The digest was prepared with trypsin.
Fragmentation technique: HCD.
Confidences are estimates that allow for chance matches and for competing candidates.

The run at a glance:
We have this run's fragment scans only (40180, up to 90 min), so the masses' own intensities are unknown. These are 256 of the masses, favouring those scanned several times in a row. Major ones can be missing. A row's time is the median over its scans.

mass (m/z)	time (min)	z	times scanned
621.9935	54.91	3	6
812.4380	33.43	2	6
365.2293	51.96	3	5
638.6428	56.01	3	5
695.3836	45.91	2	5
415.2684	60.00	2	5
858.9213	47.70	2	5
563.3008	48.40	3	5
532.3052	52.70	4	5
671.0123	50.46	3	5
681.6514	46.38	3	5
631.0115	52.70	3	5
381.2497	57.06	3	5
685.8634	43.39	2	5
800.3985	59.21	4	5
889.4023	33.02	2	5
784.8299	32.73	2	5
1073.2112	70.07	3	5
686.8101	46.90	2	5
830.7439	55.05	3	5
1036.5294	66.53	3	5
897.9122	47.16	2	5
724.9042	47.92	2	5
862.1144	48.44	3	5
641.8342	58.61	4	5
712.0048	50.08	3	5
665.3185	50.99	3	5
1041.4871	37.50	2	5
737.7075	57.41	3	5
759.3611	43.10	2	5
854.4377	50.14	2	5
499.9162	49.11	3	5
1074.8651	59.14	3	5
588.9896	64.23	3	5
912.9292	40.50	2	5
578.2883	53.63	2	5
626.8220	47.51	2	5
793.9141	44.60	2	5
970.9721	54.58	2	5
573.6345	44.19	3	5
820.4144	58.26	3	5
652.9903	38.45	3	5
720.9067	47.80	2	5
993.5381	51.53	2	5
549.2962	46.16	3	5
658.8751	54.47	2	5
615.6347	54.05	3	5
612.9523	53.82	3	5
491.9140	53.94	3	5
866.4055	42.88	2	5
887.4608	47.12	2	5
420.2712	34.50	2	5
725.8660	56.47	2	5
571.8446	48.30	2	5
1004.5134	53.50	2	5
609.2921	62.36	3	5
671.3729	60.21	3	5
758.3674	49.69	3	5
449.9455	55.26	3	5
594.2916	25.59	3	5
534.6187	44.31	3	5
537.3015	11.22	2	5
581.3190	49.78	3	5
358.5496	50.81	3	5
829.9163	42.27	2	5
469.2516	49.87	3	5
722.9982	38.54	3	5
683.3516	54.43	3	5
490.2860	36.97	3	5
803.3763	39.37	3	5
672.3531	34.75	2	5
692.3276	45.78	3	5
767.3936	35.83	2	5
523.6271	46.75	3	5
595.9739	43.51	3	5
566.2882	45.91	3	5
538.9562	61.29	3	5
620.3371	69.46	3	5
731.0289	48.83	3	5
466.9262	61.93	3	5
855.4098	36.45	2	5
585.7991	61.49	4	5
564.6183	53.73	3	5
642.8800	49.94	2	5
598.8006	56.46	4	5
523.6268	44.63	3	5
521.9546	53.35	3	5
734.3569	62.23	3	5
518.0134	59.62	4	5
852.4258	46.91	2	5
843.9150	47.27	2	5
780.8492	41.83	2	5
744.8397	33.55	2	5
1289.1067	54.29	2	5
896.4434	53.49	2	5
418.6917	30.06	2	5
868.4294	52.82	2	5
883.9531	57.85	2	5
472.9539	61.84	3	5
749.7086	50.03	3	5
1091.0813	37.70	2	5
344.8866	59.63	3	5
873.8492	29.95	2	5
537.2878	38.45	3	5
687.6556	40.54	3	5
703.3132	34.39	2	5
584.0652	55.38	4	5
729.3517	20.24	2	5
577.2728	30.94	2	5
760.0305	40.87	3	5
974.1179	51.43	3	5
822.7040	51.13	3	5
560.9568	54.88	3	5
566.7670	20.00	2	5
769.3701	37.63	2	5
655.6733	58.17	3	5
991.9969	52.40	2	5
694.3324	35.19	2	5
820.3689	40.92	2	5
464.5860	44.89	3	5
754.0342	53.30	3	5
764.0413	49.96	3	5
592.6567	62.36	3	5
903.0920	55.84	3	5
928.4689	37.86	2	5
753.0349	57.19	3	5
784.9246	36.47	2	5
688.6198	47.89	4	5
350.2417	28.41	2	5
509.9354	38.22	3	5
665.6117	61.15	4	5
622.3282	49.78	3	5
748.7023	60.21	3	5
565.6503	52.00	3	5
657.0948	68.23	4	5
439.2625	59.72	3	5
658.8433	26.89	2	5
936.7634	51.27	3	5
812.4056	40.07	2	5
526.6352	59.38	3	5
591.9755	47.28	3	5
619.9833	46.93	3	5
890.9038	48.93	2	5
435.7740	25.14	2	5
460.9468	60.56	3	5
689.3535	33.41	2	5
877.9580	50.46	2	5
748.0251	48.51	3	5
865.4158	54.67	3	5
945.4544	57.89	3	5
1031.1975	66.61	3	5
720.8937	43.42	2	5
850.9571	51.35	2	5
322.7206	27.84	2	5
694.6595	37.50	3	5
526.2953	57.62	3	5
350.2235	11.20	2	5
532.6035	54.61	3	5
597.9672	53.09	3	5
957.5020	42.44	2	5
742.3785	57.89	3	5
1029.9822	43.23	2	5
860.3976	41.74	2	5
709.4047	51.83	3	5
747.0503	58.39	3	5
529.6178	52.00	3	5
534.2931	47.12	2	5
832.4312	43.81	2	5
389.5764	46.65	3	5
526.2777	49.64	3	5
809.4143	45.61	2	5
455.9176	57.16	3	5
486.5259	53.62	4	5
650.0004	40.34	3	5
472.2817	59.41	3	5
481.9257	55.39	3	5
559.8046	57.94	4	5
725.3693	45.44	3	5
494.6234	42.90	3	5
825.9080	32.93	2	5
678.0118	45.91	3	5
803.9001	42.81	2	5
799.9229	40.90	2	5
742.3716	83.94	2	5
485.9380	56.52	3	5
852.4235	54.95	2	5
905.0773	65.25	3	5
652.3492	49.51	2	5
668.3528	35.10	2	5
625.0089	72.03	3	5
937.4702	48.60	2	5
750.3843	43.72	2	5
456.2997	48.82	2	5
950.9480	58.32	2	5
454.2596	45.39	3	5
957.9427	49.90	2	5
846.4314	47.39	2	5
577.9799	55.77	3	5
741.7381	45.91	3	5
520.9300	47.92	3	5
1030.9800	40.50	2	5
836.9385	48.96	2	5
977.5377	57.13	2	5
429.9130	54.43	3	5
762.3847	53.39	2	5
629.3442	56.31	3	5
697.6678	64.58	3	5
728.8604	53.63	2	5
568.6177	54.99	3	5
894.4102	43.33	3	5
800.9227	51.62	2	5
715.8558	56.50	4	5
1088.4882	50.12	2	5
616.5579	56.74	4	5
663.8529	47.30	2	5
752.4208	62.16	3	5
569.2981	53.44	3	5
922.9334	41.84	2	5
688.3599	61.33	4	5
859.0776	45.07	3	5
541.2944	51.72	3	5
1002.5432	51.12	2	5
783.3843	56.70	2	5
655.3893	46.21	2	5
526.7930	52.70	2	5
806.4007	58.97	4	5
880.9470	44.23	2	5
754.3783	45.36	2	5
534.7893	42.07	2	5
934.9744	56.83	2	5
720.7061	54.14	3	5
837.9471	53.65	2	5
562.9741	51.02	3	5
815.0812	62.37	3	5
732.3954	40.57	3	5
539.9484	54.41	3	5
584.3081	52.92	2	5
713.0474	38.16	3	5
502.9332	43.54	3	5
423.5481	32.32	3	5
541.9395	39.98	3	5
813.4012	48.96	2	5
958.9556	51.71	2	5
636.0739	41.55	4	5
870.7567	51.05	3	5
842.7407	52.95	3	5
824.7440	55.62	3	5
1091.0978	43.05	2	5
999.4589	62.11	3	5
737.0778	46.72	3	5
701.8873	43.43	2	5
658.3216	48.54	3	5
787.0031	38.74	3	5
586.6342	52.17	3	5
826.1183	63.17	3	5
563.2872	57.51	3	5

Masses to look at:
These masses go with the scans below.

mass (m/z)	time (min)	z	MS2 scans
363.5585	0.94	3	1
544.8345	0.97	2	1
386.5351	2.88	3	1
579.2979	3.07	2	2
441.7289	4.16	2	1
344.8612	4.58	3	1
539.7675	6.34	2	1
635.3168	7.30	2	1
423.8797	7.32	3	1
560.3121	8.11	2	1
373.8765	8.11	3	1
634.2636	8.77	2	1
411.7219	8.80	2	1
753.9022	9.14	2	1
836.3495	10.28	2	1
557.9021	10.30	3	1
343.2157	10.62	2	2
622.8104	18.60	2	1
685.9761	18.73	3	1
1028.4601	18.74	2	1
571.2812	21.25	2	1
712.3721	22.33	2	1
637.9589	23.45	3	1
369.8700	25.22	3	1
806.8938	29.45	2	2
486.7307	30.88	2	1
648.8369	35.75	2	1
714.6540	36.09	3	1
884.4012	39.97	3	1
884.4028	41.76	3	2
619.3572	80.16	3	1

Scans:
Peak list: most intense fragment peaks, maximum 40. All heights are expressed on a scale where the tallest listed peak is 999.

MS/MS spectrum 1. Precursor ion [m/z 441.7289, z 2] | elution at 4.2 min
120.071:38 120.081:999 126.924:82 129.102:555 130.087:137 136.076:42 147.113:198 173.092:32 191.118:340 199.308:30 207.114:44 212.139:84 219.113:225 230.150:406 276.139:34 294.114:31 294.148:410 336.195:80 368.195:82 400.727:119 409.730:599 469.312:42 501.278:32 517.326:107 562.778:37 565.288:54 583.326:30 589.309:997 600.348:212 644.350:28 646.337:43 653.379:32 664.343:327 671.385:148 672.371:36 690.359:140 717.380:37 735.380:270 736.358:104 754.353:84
Putative peptide: FAVRDM[Oxidation]K, probability 0.90
Fragment matches: {"Imm-F": 120.08, "y1-18": 129.10, "y1-17": 130.09, "y1": 147.11, "a2": 191.12, "b2": 219.11, "y2-64": 230.15, "y2-18": 276.14, "y2": 294.15, "y6-64^2": 336.20, "y6^2": 368.20, "prec-64^2": 409.73, "y4-64": 501.28, "b5": 589.31, "y5-64": 600.35, "y5-18": 646.34, "y5": 664.34, "y6-64": 671.39, "y6": 735.38}

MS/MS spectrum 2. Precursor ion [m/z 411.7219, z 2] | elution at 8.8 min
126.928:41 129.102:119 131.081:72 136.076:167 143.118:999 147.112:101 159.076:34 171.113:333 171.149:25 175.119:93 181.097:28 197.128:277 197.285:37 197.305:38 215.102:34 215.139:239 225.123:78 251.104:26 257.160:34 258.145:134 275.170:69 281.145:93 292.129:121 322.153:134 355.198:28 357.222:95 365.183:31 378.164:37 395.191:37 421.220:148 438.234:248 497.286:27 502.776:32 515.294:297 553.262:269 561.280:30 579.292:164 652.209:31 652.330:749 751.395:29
Putative peptide: AVVDYQK, probability 0.99
Fragment matches: {"y1-18": 129.10, "Imm-Y": 136.08, "a2": 143.12, "y1": 147.11, "b2": 171.11, "int VD": 215.10, "y2-18": 257.16, "y2-17": 258.15, "y2": 275.17, "int YQ": 292.13, "int VDY": 378.16, "y3": 438.23, "y4": 553.26, "y5": 652.33, "y6": 751.40}

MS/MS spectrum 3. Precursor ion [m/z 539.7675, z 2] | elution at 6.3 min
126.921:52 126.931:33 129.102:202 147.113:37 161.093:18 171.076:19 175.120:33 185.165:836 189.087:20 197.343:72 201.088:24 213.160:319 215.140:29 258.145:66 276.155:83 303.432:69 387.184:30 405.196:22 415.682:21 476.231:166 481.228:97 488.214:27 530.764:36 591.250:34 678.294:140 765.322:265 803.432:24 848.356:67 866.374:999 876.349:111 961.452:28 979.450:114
Putative peptide: VLTSSDAEEK, probability 0.75
Fragment matches: {"y1-18": 129.10, "y1": 147.11, "int TS-28": 161.09, "int TS-18": 171.08, "a2": 185.17, "int TS": 189.09, "int AE": 201.09, "b2": 213.16, "int LT": 215.14, "y2-18": 258.15, "y2": 276.16, "y3-18": 387.18, "y3": 405.20, "y4": 476.23, "y9-18^2": 481.23, "prec-18^2": 530.76, "y6": 678.29, "y7": 765.32, "y8-18": 848.36, "y8": 866.37, "y9-18": 961.45, "y9": 979.45}

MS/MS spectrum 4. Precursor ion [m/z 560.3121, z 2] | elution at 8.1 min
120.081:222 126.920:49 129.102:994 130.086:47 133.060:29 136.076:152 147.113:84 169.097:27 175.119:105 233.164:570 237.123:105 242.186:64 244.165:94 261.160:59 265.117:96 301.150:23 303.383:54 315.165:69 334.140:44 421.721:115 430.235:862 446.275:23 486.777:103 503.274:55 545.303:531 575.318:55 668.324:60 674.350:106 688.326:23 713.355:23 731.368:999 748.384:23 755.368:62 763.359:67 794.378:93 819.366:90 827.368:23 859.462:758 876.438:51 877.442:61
Putative peptide: FIKGEPTATR, probability 0.99
Fragment matches: {"Imm-F": 120.08, "y1": 175.12, "a2": 233.16, "int IK": 242.19, "b2": 261.16, "int KGE": 315.17, "y8-17^2": 421.72, "y8^2": 430.24, "b4": 446.28, "y9^2": 486.78, "y5": 545.30, "b5": 575.32, "y6": 674.35, "y7-18": 713.36, "y7": 731.37, "y8": 859.46}

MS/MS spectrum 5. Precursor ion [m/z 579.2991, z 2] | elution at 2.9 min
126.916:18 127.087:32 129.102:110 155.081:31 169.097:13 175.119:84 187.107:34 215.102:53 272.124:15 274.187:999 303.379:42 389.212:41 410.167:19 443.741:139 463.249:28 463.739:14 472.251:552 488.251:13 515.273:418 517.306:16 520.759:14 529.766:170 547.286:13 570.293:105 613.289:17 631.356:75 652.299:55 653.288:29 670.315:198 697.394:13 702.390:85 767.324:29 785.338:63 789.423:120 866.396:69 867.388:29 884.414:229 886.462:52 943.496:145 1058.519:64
Putative peptide: VDGPSANKDVR, probability 0.99
Fragment matches: {"int GP-28": 127.09, "int GP": 155.08, "y1": 175.12, "a2": 187.11, "b2": 215.10, "b3": 272.12, "y2": 274.19, "y3": 389.21, "y8^2": 443.74, "y9-18^2": 463.25, "y9-17^2": 463.74, "y9^2": 472.25, "y4": 517.31, "y10-18^2": 520.76, "y10^2": 529.77, "prec-18^2": 570.29, "y5": 631.36, "y6": 702.39, "y7": 789.42, "b9-18": 866.40, "b9-17": 867.39, "b9": 884.41, "y9": 943.50, "y10": 1058.52}

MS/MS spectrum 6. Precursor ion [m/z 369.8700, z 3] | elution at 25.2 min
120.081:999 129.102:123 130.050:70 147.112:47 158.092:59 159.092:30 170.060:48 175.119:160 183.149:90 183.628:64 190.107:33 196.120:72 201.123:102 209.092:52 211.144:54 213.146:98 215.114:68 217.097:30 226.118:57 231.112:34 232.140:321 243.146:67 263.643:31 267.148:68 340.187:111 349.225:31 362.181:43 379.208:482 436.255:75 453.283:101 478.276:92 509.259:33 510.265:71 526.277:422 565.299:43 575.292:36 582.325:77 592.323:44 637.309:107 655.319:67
Putative peptide: NKPIEFFGR, probability 0.99
Fragment matches: {"Imm-F": 120.08, "y1-17": 158.09, "y1": 175.12, "int PI-28": 183.15, "y3^2": 190.11, "int PI": 211.14, "y2-17": 215.11, "b2-17": 226.12, "y2": 232.14, "b2": 243.15, "y4^2": 263.64, "int PIE": 340.19, "y3-17": 362.18, "y3": 379.21, "b4-17": 436.26, "b4": 453.28, "y4": 526.28, "b5-17": 565.30, "b5": 582.33, "y5-18": 637.31, "y5": 655.32}

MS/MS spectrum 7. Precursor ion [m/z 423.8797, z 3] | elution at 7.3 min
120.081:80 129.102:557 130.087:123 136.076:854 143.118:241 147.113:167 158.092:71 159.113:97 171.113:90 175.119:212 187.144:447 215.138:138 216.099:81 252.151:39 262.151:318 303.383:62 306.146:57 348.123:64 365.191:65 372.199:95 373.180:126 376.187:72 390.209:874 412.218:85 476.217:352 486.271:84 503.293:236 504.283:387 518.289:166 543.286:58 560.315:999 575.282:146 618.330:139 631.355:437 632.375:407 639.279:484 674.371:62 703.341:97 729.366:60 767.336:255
Putative peptide: KM[Oxidation]EAYAGLQSR, probability 0.99
Fragment matches: {"Imm-Y": 136.08, "int GL-28": 143.12, "y1-17": 158.09, "int GL": 171.11, "y1": 175.12, "int QS": 216.10, "y4^2": 252.15, "y2": 262.15, "int AYA": 306.15, "int M[Oxidation]EA": 348.12, "y3-18": 372.20, "y3-17": 373.18, "y3": 390.21, "b4-64": 412.22, "b4": 476.22, "y4-17": 486.27, "y4": 503.29, "y5-17": 543.29, "y5": 560.32, "b5-64": 575.28, "y6": 631.36, "b5": 639.28, "b7-64": 703.34, "b7": 767.34}

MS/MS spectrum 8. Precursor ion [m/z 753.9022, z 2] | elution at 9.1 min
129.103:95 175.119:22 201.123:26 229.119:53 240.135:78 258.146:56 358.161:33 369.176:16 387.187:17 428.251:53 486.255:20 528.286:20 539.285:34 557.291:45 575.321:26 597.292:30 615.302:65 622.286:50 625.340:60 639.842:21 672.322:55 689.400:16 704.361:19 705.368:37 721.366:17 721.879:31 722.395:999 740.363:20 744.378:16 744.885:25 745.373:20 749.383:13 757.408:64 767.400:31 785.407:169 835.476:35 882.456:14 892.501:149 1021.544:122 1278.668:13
Putative peptide: VEEKEGIPPPQQR, probability 0.99
Fragment matches: {"y1": 175.12, "a2": 201.12, "b2": 229.12, "int EK-18": 240.14, "int EK": 258.15, "b3": 358.16, "int EEK-18": 369.18, "int EEK": 387.19, "int KEGI": 428.25, "b4": 486.26, "y4": 528.29, "y10^2": 575.32, "b5-18": 597.29, "b5": 615.30, "y5": 625.34, "y11^2": 639.84, "b6": 672.32, "y12^2": 704.36, "y6-17": 705.37, "y6": 722.40, "prec-18^2": 744.89, "prec-17^2": 745.37, "a7": 757.41, "b7-18": 767.40, "b7": 785.41, "y7": 835.48, "b8": 882.46, "y8": 892.50, "y9": 1021.54, "y11": 1278.67}

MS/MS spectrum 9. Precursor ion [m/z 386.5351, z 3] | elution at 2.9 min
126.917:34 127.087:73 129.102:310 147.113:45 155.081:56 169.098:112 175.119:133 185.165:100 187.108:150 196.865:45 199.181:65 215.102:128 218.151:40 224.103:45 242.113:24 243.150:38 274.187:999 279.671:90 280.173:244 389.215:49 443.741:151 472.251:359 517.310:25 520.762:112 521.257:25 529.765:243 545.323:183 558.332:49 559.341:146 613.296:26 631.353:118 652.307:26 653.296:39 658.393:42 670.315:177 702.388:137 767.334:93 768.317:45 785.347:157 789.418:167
Same neutral mass as scan 5, at another charge and at about the same time. Recurring here: scan 5's y3, y4, y5, y6, y7, y8^2, y9^2 and y10^2.
Putative peptide: VDGPSANKDVR, probability 0.99
Fragment matches: {"int GP-28": 127.09, "int GP": 155.08, "y1": 175.12, "a2": 187.11, "b2": 215.10, "int GPS-18": 224.10, "int GPS": 242.11, "y2": 274.19, "y3": 389.22, "y8^2": 443.74, "y9^2": 472.25, "y4": 517.31, "y10-18^2": 520.76, "y10-17^2": 521.26, "y10^2": 529.77, "int PSANKD": 613.30, "y5": 631.35, "y6": 702.39, "y7": 789.42}

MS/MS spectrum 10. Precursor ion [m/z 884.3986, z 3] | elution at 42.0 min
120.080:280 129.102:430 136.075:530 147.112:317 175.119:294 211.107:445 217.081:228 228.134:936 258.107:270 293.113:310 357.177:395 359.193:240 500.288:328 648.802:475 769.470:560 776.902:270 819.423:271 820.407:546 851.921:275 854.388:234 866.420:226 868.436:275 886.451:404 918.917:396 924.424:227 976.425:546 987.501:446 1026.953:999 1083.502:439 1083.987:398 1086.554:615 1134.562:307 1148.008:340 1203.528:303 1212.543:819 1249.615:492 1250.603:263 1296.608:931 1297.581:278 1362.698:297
Putative peptide: VQEELTDEDDDLYSDDLRPGQAK, probability 0.90
Fragment matches: {"y1-18": 129.10, "Imm-Y": 136.08, "y1": 147.11, "b2-17": 211.11, "int TD": 217.08, "b2": 228.13, "int QE": 258.11, "b3": 357.18, "y5": 500.29, "y7": 769.47, "y15^2": 854.39, "y16^2": 918.92, "y17^2": 976.43, "y18^2": 1026.95, "y19^2": 1083.50, "y10": 1086.55, "y20^2": 1148.01, "y21-18^2": 1203.53, "y21^2": 1212.54, "y11": 1249.62, "y12": 1362.70}

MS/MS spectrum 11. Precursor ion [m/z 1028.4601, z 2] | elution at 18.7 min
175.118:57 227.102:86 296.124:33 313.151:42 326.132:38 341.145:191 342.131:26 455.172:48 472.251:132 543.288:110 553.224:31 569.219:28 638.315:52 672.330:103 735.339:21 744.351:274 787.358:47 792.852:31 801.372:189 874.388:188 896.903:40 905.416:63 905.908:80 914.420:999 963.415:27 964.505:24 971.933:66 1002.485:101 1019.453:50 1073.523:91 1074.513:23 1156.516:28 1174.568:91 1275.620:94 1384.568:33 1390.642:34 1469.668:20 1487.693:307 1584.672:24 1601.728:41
Putative peptide: [Acetyl]-ADPENPDTTAKSDEAPAER, probability 0.99
Fragment matches: {"y1": 175.12, "int PE": 227.10, "b3": 326.13, "int PEN": 341.15, "int DPE": 342.13, "b4": 455.17, "y4": 472.25, "y5": 543.29, "int PENPD": 553.22, "b5": 569.22, "y12^2": 638.32, "y6": 672.33, "y14-18^2": 735.34, "y14^2": 744.35, "y7": 787.36, "y15^2": 801.37, "y8": 874.39, "y17-18^2": 905.42, "y17-17^2": 905.91, "y17^2": 914.42, "y18-17^2": 963.42, "y18^2": 971.93, "y9": 1002.49, "prec-18^2": 1019.45, "y10": 1073.52, "y11": 1174.57, "y12": 1275.62, "y13": 1390.64, "y14": 1487.69, "b15": 1584.67, "y15": 1601.73}

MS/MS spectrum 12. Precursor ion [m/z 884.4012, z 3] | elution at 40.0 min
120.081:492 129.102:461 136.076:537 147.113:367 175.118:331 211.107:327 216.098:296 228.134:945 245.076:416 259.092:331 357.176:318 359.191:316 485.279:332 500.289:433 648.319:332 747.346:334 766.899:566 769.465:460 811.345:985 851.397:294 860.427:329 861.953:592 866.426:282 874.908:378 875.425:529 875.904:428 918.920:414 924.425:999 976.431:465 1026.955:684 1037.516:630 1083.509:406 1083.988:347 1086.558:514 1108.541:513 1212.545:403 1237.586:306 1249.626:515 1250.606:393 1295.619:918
Same precursor as scan 10, but 2 min earlier. Shared peaks include scan 10's y7, y10, y11, y16^2, y17^2, y18^2, y19^2 and y21^2.
Putative peptide: VQEELTDEDDDLYSDDLRPGQAK, probability 0.99
Fragment matches: {"y1-18": 129.10, "Imm-Y": 136.08, "y1": 147.11, "b2-17": 211.11, "b2": 228.13, "b3": 357.18, "y5": 500.29, "y7": 769.47, "y16^2": 918.92, "y17^2": 976.43, "y18^2": 1026.96, "y19^2": 1083.51, "y10": 1086.56, "y21^2": 1212.55, "y11": 1249.63}

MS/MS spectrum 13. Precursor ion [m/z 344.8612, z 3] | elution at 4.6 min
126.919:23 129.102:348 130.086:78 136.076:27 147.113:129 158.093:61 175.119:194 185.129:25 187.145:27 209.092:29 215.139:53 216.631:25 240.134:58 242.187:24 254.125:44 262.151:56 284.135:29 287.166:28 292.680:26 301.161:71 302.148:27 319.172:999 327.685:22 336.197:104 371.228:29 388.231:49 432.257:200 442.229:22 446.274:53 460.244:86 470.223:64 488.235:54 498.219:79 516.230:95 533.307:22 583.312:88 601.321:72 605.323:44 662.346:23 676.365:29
Putative peptide: IKEETIGSR, probability 0.99
Fragment matches: {"y1-17": 158.09, "y1": 175.12, "int TI-28": 187.15, "int TI": 215.14, "y4^2": 216.63, "b2": 242.19, "y2": 262.15, "b5^2": 301.16, "y3-17": 302.15, "y3": 319.17, "b3": 371.23, "y4": 432.26, "y8^2": 460.24, "int KEET": 488.24, "y5": 533.31, "b5-18": 583.31, "b5": 601.32, "y6": 662.35}

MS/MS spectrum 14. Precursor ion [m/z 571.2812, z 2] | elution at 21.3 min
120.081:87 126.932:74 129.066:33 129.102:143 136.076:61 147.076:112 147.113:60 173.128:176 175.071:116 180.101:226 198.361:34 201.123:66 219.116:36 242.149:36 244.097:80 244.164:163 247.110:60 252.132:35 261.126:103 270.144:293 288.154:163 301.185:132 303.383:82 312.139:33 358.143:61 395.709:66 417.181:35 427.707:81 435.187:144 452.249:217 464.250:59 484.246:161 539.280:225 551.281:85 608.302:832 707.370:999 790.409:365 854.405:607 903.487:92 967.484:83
Putative peptide: SSLM[Oxidation]VGSYGPK, probability 0.99
Fragment matches: {"y1-18": 129.10, "Imm-Y": 136.08, "a2": 147.08, "y1": 147.11, "int SL-28": 173.13, "b2": 175.07, "int SL": 201.12, "int M[Oxidation]V-28": 219.12, "y2": 244.16, "int M[Oxidation]V": 247.11, "int LM[Oxidation]": 261.13, "b3-18": 270.14, "b3": 288.15, "y3": 301.19, "y8-64^2": 395.71, "b4-18": 417.18, "y8^2": 427.71, "b4": 435.19, "y9-64^2": 452.25, "y4": 464.25, "y9^2": 484.25, "prec-64^2": 539.28, "y5": 551.28, "y6": 608.30, "y7": 707.37, "y8-64": 790.41, "y8": 854.41, "y9-64": 903.49, "y9": 967.48}

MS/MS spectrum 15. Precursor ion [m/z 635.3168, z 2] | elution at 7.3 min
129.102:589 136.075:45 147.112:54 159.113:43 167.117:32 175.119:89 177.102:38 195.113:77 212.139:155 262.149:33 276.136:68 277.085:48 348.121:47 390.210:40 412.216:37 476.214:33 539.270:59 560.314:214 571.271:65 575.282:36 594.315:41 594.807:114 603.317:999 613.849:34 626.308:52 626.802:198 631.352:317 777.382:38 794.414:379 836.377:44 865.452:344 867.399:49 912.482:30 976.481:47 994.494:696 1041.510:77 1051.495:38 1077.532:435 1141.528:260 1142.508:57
Same neutral mass as scan 7, in a different charge state and at about the same time. The peaks in common include that scan's b4, y1, y2, y3, y5 and y6.
Putative peptide: KM[Oxidation]EAYAGLQSR, probability 0.99
Fragment matches: {"Imm-Y": 136.08, "y1": 175.12, "b2-64": 212.14, "y2": 262.15, "b2": 276.14, "int M[Oxidation]E": 277.09, "int M[Oxidation]EA": 348.12, "y3": 390.21, "b4-64": 412.22, "b4": 476.21, "y10-64^2": 539.27, "y5": 560.31, "y10^2": 571.27, "b5-64": 575.28, "prec-64^2": 603.32, "prec-18^2": 626.31, "prec-17^2": 626.80, "y6": 631.35, "y7-17": 777.38, "y7": 794.41, "y8": 865.45, "y9-18": 976.48, "y9": 994.49, "y10-64": 1077.53, "y10": 1141.53}

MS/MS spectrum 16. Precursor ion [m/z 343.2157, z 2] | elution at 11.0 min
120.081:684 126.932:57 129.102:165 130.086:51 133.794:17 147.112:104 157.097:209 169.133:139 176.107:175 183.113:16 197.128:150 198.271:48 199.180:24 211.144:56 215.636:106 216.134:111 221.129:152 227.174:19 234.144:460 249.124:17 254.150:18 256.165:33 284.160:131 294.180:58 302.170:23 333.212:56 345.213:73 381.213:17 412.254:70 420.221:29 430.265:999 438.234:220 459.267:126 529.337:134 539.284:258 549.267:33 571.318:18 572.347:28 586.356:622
Putative peptide: VGVPVSK, probability 0.99
Fragment matches: {"a2": 129.10, "y1-17": 130.09, "y1": 147.11, "b2": 157.10, "int VP-28": 169.13, "int VP": 197.13, "y4^2": 215.64, "y2-18": 216.13, "y2": 234.14, "int GVP": 254.15, "b3": 256.17, "int PVS": 284.16, "y3": 333.21, "y4-18": 412.25, "y4": 430.27, "y5": 529.34, "y6": 586.36}

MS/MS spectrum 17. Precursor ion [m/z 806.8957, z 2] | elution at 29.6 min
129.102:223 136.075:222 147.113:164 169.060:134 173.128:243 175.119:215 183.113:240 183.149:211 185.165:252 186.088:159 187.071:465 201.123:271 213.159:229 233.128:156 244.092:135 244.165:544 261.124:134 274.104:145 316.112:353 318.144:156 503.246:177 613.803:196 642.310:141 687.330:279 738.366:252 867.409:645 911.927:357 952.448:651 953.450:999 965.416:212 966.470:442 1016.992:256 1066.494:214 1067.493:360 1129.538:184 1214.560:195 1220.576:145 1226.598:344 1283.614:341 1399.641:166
Putative peptide: LSEGPYVETETYPK, probability 0.90
Fragment matches: {"y1-18": 129.10, "Imm-Y": 136.08, "y1": 147.11, "a2": 173.13, "b2-18": 183.11, "b2": 201.12, "y2": 244.17, "int SEG": 274.10, "int GPY": 318.14, "y10^2": 613.80, "y11^2": 642.31, "y6": 738.37, "y7": 867.41, "y8": 966.47, "y9": 1129.54, "y10": 1226.60, "y11": 1283.61}

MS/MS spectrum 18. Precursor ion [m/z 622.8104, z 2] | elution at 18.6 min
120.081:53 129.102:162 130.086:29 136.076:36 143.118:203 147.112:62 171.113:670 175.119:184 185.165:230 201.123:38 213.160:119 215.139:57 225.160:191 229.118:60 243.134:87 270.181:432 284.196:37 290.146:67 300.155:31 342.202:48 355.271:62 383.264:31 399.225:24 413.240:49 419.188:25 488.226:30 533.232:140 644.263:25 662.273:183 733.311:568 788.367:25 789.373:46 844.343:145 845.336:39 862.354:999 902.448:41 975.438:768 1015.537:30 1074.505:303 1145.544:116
Putative peptide: VAVIEAENEDR, probability 0.99
Fragment matches: {"a2": 143.12, "b2": 171.11, "y1": 175.12, "int VI-28": 185.17, "int VI": 213.16, "int IE-28": 215.14, "int IE": 243.13, "b3": 270.18, "int AVI": 284.20, "y2": 290.15, "int VIE": 342.20, "a4": 355.27, "b4": 383.26, "int AVIE": 413.24, "y3": 419.19, "y8^2": 488.23, "y4": 533.23, "y5-18": 644.26, "y5": 662.27, "y6": 733.31, "y7-18": 844.34, "y7": 862.35, "y8": 975.44, "y9": 1074.51, "y10": 1145.54}

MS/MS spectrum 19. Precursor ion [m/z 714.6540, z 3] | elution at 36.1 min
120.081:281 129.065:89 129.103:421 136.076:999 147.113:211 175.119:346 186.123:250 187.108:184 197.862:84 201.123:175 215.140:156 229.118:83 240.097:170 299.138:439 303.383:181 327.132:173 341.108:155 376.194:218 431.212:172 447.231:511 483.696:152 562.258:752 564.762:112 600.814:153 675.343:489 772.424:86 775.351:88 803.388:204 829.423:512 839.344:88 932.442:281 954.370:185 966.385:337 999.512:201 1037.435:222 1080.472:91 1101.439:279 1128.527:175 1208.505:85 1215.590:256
Putative peptide: no reliable match

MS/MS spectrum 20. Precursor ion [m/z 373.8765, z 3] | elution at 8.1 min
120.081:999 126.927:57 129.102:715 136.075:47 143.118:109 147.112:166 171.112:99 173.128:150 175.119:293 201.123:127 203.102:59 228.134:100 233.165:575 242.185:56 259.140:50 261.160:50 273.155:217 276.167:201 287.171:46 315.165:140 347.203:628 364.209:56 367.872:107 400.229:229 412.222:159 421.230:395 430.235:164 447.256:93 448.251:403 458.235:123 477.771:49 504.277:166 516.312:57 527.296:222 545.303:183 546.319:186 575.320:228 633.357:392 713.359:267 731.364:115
The same neutral mass as scan 4, at another charge and at about the same time. Shared peaks include that scan's b2, b5, y1, y5, y7 and y8^2.
Putative peptide: FIKGEPTATR, probability 0.99
Fragment matches: {"Imm-F": 120.08, "y1": 175.12, "a2": 233.17, "int IK": 242.19, "y2-17": 259.14, "b2": 261.16, "y5^2": 273.16, "y2": 276.17, "int KGE": 315.17, "y3": 347.20, "prec-18^3": 367.87, "int KGEP": 412.22, "y8-18^2": 421.23, "y8^2": 430.24, "y4": 448.25, "y9-18^2": 477.77, "y5-18": 527.30, "y5": 545.30, "b5": 575.32, "y7-18": 713.36, "y7": 731.36}

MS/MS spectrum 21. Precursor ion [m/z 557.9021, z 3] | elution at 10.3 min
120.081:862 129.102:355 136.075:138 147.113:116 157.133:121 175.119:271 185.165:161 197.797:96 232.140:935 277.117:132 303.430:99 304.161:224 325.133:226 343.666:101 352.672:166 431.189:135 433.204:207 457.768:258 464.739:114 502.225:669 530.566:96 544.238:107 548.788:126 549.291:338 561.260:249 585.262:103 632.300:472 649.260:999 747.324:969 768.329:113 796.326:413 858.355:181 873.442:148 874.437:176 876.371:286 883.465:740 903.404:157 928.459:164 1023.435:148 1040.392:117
Putative peptide: RTEDM[Oxidation]FEDAQEER, probability 0.99
Fragment matches: {"Imm-F": 120.08, "y1": 175.12, "int FE": 277.12, "y2": 304.16, "b5^2": 325.13, "y3": 433.20, "b4": 502.23, "y4-17": 544.24, "y4": 561.26, "b5-64": 585.26, "y5": 632.30, "b5": 649.26, "y6": 747.32, "a6": 768.33, "b6": 796.33, "y7-18": 858.36, "y7": 876.37, "y8": 1023.44, "b8": 1040.39}

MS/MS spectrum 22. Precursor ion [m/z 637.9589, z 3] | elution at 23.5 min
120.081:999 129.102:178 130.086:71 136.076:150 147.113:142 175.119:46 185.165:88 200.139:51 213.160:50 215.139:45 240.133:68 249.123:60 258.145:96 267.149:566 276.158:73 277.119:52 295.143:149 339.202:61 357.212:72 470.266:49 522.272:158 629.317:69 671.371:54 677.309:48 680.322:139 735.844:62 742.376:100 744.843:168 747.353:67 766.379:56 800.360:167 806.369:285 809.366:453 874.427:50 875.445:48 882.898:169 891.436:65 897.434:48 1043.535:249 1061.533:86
Putative peptide: FFEESNDPAKNDEIEK, probability 0.99
Fragment matches: {"Imm-F": 120.08, "y1-18": 129.10, "y1-17": 130.09, "y1": 147.11, "int AK": 200.14, "int FE-28": 249.12, "y2-18": 258.15, "a2": 267.15, "y2": 276.16, "int FE": 277.12, "b2": 295.14, "y9^2": 522.27, "y12^2": 680.32, "y13-18^2": 735.84, "y13^2": 744.84, "y6": 747.35, "y14-18^2": 800.36, "y14^2": 809.37, "y7": 875.45, "y15^2": 882.90, "y9": 1043.54}

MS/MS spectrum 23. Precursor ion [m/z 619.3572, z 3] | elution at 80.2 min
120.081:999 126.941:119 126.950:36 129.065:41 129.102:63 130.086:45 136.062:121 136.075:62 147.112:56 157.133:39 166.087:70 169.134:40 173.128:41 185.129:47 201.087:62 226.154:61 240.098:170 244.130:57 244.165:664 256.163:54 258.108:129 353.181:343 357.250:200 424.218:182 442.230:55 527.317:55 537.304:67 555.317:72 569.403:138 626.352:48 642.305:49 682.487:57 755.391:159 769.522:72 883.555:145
Putative peptide: EQLAIAEFANSLLVIPK, probability 0.99
Fragment matches: {"Imm-F": 120.08, "y1-18": 129.10, "y1-17": 130.09, "y1": 147.11, "int LA-28": 157.13, "int LA": 185.13, "int AE": 201.09, "y2-18": 226.15, "b2-18": 240.10, "y2": 244.17, "b2": 258.11, "b3-18": 353.18, "y3": 357.25, "b4-18": 424.22, "b4": 442.23, "a5": 527.32, "b5-18": 537.30, "b5": 555.32, "y5": 569.40, "b6": 626.35, "y6": 682.49, "b7": 755.39, "y7": 769.52, "y8": 883.56}

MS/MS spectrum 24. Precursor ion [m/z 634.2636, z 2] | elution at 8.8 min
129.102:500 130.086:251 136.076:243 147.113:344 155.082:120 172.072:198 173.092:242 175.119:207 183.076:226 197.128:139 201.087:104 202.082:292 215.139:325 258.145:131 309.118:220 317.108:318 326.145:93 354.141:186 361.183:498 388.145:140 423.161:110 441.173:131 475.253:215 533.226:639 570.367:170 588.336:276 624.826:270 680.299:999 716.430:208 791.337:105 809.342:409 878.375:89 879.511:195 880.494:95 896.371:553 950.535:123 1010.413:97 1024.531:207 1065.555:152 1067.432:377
Putative peptide: EAGNSEFGDGER, probability 0.99
Fragment matches: {"int GN": 172.07, "a2": 173.09, "y1": 175.12, "b2-18": 183.08, "b2": 201.09, "b4-18": 354.14, "y3": 361.18, "b5-18": 441.17, "y5": 533.23, "y6": 680.30, "y7-18": 791.34, "y7": 809.34, "y8-18": 878.38, "y8": 896.37, "y9": 1010.41, "y10": 1067.43}
Probably co-isolated: SNDAYKLAQEK (2+), giving y1 147.11, b2 202.08, b3 317.11, b4 388.15, y4 475.25, y5 588.34, y6 716.43, y8 950.54, y9 1065.56

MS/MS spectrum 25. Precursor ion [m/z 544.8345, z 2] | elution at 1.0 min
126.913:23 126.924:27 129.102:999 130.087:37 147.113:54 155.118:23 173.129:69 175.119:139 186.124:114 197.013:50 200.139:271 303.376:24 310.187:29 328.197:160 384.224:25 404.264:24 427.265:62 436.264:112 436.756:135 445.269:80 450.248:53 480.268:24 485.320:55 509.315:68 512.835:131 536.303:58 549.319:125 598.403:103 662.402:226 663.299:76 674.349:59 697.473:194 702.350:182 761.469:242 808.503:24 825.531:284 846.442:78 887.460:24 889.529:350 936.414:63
Putative peptide: AKQVIVM[Oxidation]KR, probability 0.99
Fragment matches: {"y1": 175.12, "b2": 200.14, "b3-18": 310.19, "b3": 328.20, "b4": 427.27, "y7-17^2": 436.76, "y7^2": 445.27, "y3": 450.25, "y4-64": 485.32, "y8^2": 509.32, "prec-64^2": 512.84, "y4": 549.32, "y5-64": 598.40, "y5": 662.40, "y6-64": 697.47, "y6": 761.47, "y7-64": 825.53, "y7": 889.53}

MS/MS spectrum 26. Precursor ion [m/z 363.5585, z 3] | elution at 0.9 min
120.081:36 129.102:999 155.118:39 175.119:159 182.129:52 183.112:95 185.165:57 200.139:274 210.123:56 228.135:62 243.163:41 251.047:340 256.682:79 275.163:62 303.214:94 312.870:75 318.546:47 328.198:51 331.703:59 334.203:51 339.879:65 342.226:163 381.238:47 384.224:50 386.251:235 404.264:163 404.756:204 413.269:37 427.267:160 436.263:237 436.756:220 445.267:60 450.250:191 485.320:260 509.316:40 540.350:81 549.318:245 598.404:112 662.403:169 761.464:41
Same neutral mass as scan 25, at another charge and at about the same time. Recurring here: scan 25's b4, y1, y3, y4, y5, y6, y7^2 and y8^2.
Putative peptide: AKQVIVM[Oxidation]KR, probability 0.99
Fragment matches: {"y1": 175.12, "b2-18": 182.13, "b2-17": 183.11, "b2": 200.14, "y4-64^2": 243.16, "y4^2": 275.16, "y2": 303.21, "b3": 328.20, "y5^2": 331.70, "y8^3": 339.88, "prec-64^3": 342.23, "y6^2": 381.24, "y3-64": 386.25, "y7-64^2": 413.27, "b4": 427.27, "y7-17^2": 436.76, "y7^2": 445.27, "y3": 450.25, "y4-64": 485.32, "y8^2": 509.32, "b5": 540.35, "y4": 549.32, "y5-64": 598.40, "y5": 662.40, "y6": 761.46}

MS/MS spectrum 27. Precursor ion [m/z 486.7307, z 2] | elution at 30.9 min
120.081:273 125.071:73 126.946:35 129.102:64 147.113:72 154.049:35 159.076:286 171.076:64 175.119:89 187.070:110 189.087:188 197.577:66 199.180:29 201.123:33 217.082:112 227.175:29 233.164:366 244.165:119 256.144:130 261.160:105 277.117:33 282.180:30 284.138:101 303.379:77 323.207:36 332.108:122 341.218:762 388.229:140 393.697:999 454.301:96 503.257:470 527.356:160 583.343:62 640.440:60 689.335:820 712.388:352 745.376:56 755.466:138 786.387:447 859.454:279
Putative peptide: DAPWDNVR, probability 0.85
Fragment matches: {"a2": 159.08, "y1": 175.12, "b2": 187.07, "int PW-28": 256.14, "int PW": 284.14, "y3": 388.23, "y6^2": 393.70, "y4": 503.26, "y5": 689.34, "y6": 786.39}
Probably co-isolated: IFEELPPK (2+), giving y1 147.11, y2 244.17, b2 261.16, y3 341.22, y4 454.30, y5 583.34, y6 712.39, y7 859.45

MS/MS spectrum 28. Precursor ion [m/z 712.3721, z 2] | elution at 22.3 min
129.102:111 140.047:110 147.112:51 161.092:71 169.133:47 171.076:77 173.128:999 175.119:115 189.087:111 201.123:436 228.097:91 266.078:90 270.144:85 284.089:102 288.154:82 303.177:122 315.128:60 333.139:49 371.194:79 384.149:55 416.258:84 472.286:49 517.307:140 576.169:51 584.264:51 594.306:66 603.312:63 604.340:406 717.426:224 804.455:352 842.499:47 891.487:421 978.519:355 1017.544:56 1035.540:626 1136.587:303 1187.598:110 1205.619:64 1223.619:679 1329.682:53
Putative peptide: unidentified

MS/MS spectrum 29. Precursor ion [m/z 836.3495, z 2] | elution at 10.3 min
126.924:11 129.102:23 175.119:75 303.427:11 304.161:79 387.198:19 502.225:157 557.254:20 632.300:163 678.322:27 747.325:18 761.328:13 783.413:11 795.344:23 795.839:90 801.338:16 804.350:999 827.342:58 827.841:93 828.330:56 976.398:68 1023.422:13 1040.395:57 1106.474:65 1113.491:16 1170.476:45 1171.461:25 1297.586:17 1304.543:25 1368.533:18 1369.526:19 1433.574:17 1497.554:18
The same neutral mass as scan 21, in a different charge state and at about the same time. Shared peaks include scan 21's b4, b8, y1, y2, y5 and y6.
Putative peptide: RTEDM[Oxidation]FEDAQEER, probability 0.99
Fragment matches: {"y1": 175.12, "y2": 304.16, "b3": 387.20, "b4": 502.23, "y5": 632.30, "y6": 747.33, "prec-64^2": 804.35, "prec-18^2": 827.34, "prec-17^2": 827.84, "b8-64": 976.40, "b8": 1040.40, "y9-64": 1106.47, "y9": 1170.48, "b11-64": 1304.54, "b11": 1368.53, "b11 isotope": 1369.53, "b12-64": 1433.57}

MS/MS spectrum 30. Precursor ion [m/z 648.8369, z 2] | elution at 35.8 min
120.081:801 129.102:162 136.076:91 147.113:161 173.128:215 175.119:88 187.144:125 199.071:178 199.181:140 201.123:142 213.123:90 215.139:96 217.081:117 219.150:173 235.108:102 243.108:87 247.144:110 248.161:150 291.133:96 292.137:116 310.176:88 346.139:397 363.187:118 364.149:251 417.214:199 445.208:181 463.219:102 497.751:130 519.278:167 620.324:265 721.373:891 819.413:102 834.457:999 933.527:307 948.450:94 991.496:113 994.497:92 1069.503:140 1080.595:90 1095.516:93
Putative peptide: ESFVITTGVDTK, probability 0.99
Fragment matches: {"Imm-F": 120.08, "y1-18": 129.10, "y1": 147.11, "int IT-28": 187.14, "b2-18": 199.07, "int IT": 215.14, "b2": 217.08, "int FV-28": 219.15, "int SF": 235.11, "int FV": 247.14, "y2": 248.16, "b3-18": 346.14, "y3": 363.19, "b3": 364.15, "b4-18": 445.21, "b4": 463.22, "y5": 519.28, "y6": 620.32, "y7": 721.37, "y8": 834.46, "y9": 933.53, "y10": 1080.60}

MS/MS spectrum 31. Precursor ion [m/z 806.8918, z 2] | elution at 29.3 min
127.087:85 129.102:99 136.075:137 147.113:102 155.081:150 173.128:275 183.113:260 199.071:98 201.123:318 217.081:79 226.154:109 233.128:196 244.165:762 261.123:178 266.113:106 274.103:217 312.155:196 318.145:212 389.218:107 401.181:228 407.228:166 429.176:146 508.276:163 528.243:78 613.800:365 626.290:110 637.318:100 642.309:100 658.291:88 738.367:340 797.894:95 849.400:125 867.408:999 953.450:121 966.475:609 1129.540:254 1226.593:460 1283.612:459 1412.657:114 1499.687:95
Same precursor as scan 17 and at about the same time. Shared peaks include that scan's y6, y7, y8, y9, y10, y10^2, y11 and y11^2.
Putative peptide: LSEGPYVETETYPK, probability 0.99
Fragment matches: {"int GP-28": 127.09, "y1-18": 129.10, "Imm-Y": 136.08, "y1": 147.11, "int GP": 155.08, "a2": 173.13, "b2-18": 183.11, "int SE-18": 199.07, "b2": 201.12, "int SE": 217.08, "y2-18": 226.15, "int PY-28": 233.13, "y2": 244.17, "int PY": 261.12, "int SEG": 274.10, "b3-18": 312.16, "int GPY": 318.15, "y3-18": 389.22, "y3": 407.23, "y4": 508.28, "y10^2": 613.80, "y5": 637.32, "y11^2": 642.31, "y6": 738.37, "y7-18": 849.40, "y7": 867.41, "y8": 966.48, "y9": 1129.54, "y10": 1226.59, "y11": 1283.61, "y12": 1412.66, "y13": 1499.69}

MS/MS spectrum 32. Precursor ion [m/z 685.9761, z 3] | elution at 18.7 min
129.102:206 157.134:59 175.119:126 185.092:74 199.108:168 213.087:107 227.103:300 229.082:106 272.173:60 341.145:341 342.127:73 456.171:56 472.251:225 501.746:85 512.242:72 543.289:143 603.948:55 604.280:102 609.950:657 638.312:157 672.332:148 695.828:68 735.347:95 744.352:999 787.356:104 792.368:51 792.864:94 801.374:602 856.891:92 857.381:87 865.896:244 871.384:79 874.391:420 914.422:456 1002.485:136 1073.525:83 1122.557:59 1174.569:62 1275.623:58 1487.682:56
Same neutral mass as scan 11, in a different charge state and at about the same time. Recurring here: that scan's y9, y10, y11, y12, y12^2, y14^2, y15^2 and y17^2.
Putative peptide: [Acetyl]-ADPENPDTTAKSDEAPAER, probability 0.99
Fragment matches: {"y1": 175.12, "int DP-28": 185.09, "int PE-28": 199.11, "int DP": 213.09, "int PE": 227.10, "b2": 229.08, "int PEN": 341.15, "int DPE": 342.13, "int DPEN": 456.17, "y4": 472.25, "y9^2": 501.75, "y5": 543.29, "y17^3": 609.95, "y12^2": 638.31, "y6": 672.33, "y13^2": 695.83, "y14-18^2": 735.35, "y14^2": 744.35, "y7": 787.36, "y15-18^2": 792.37, "y15-17^2": 792.86, "y15^2": 801.37, "y16-18^2": 856.89, "y16-17^2": 857.38, "y16^2": 865.90, "y8": 874.39, "y17^2": 914.42, "y9": 1002.49, "y10": 1073.53, "y11": 1174.57, "y12": 1275.62}

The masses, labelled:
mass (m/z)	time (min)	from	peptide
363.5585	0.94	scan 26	AKQVIVM[Oxidation]KR
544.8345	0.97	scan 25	AKQVIVM[Oxidation]KR
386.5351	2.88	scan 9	VDGPSANKDVR
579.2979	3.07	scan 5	VDGPSANKDVR
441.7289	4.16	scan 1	FAVRDM[Oxidation]K
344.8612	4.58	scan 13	IKEETIGSR
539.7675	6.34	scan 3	VLTSSDAEEK (uncertain)
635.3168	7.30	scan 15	KM[Oxidation]EAYAGLQSR
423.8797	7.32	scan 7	KM[Oxidation]EAYAGLQSR
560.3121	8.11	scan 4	FIKGEPTATR
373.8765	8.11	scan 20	FIKGEPTATR
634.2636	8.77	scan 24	EAGNSEFGDGER
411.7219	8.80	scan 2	AVVDYQK
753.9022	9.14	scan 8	VEEKEGIPPPQQR
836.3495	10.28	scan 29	RTEDM[Oxidation]FEDAQEER
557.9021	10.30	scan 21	RTEDM[Oxidation]FEDAQEER
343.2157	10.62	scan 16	VGVPVSK
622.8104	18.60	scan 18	VAVIEAENEDR
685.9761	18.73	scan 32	[Acetyl]-ADPENPDTTAKSDEAPAER
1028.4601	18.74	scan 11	[Acetyl]-ADPENPDTTAKSDEAPAER
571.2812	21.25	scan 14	SSLM[Oxidation]VGSYGPK
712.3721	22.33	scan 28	unknown
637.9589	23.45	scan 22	FFEESNDPAKNDEIEK
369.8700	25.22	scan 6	NKPIEFFGR
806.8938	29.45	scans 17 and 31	LSEGPYVETETYPK
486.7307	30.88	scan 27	DAPWDNVR
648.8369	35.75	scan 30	ESFVITTGVDTK
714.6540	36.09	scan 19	unknown
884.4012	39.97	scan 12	VQEELTDEDDDLYSDDLRPGQAK
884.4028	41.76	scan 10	VQEELTDEDDDLYSDDLRPGQAK
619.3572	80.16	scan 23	EQLAIAEFANSLLVIPK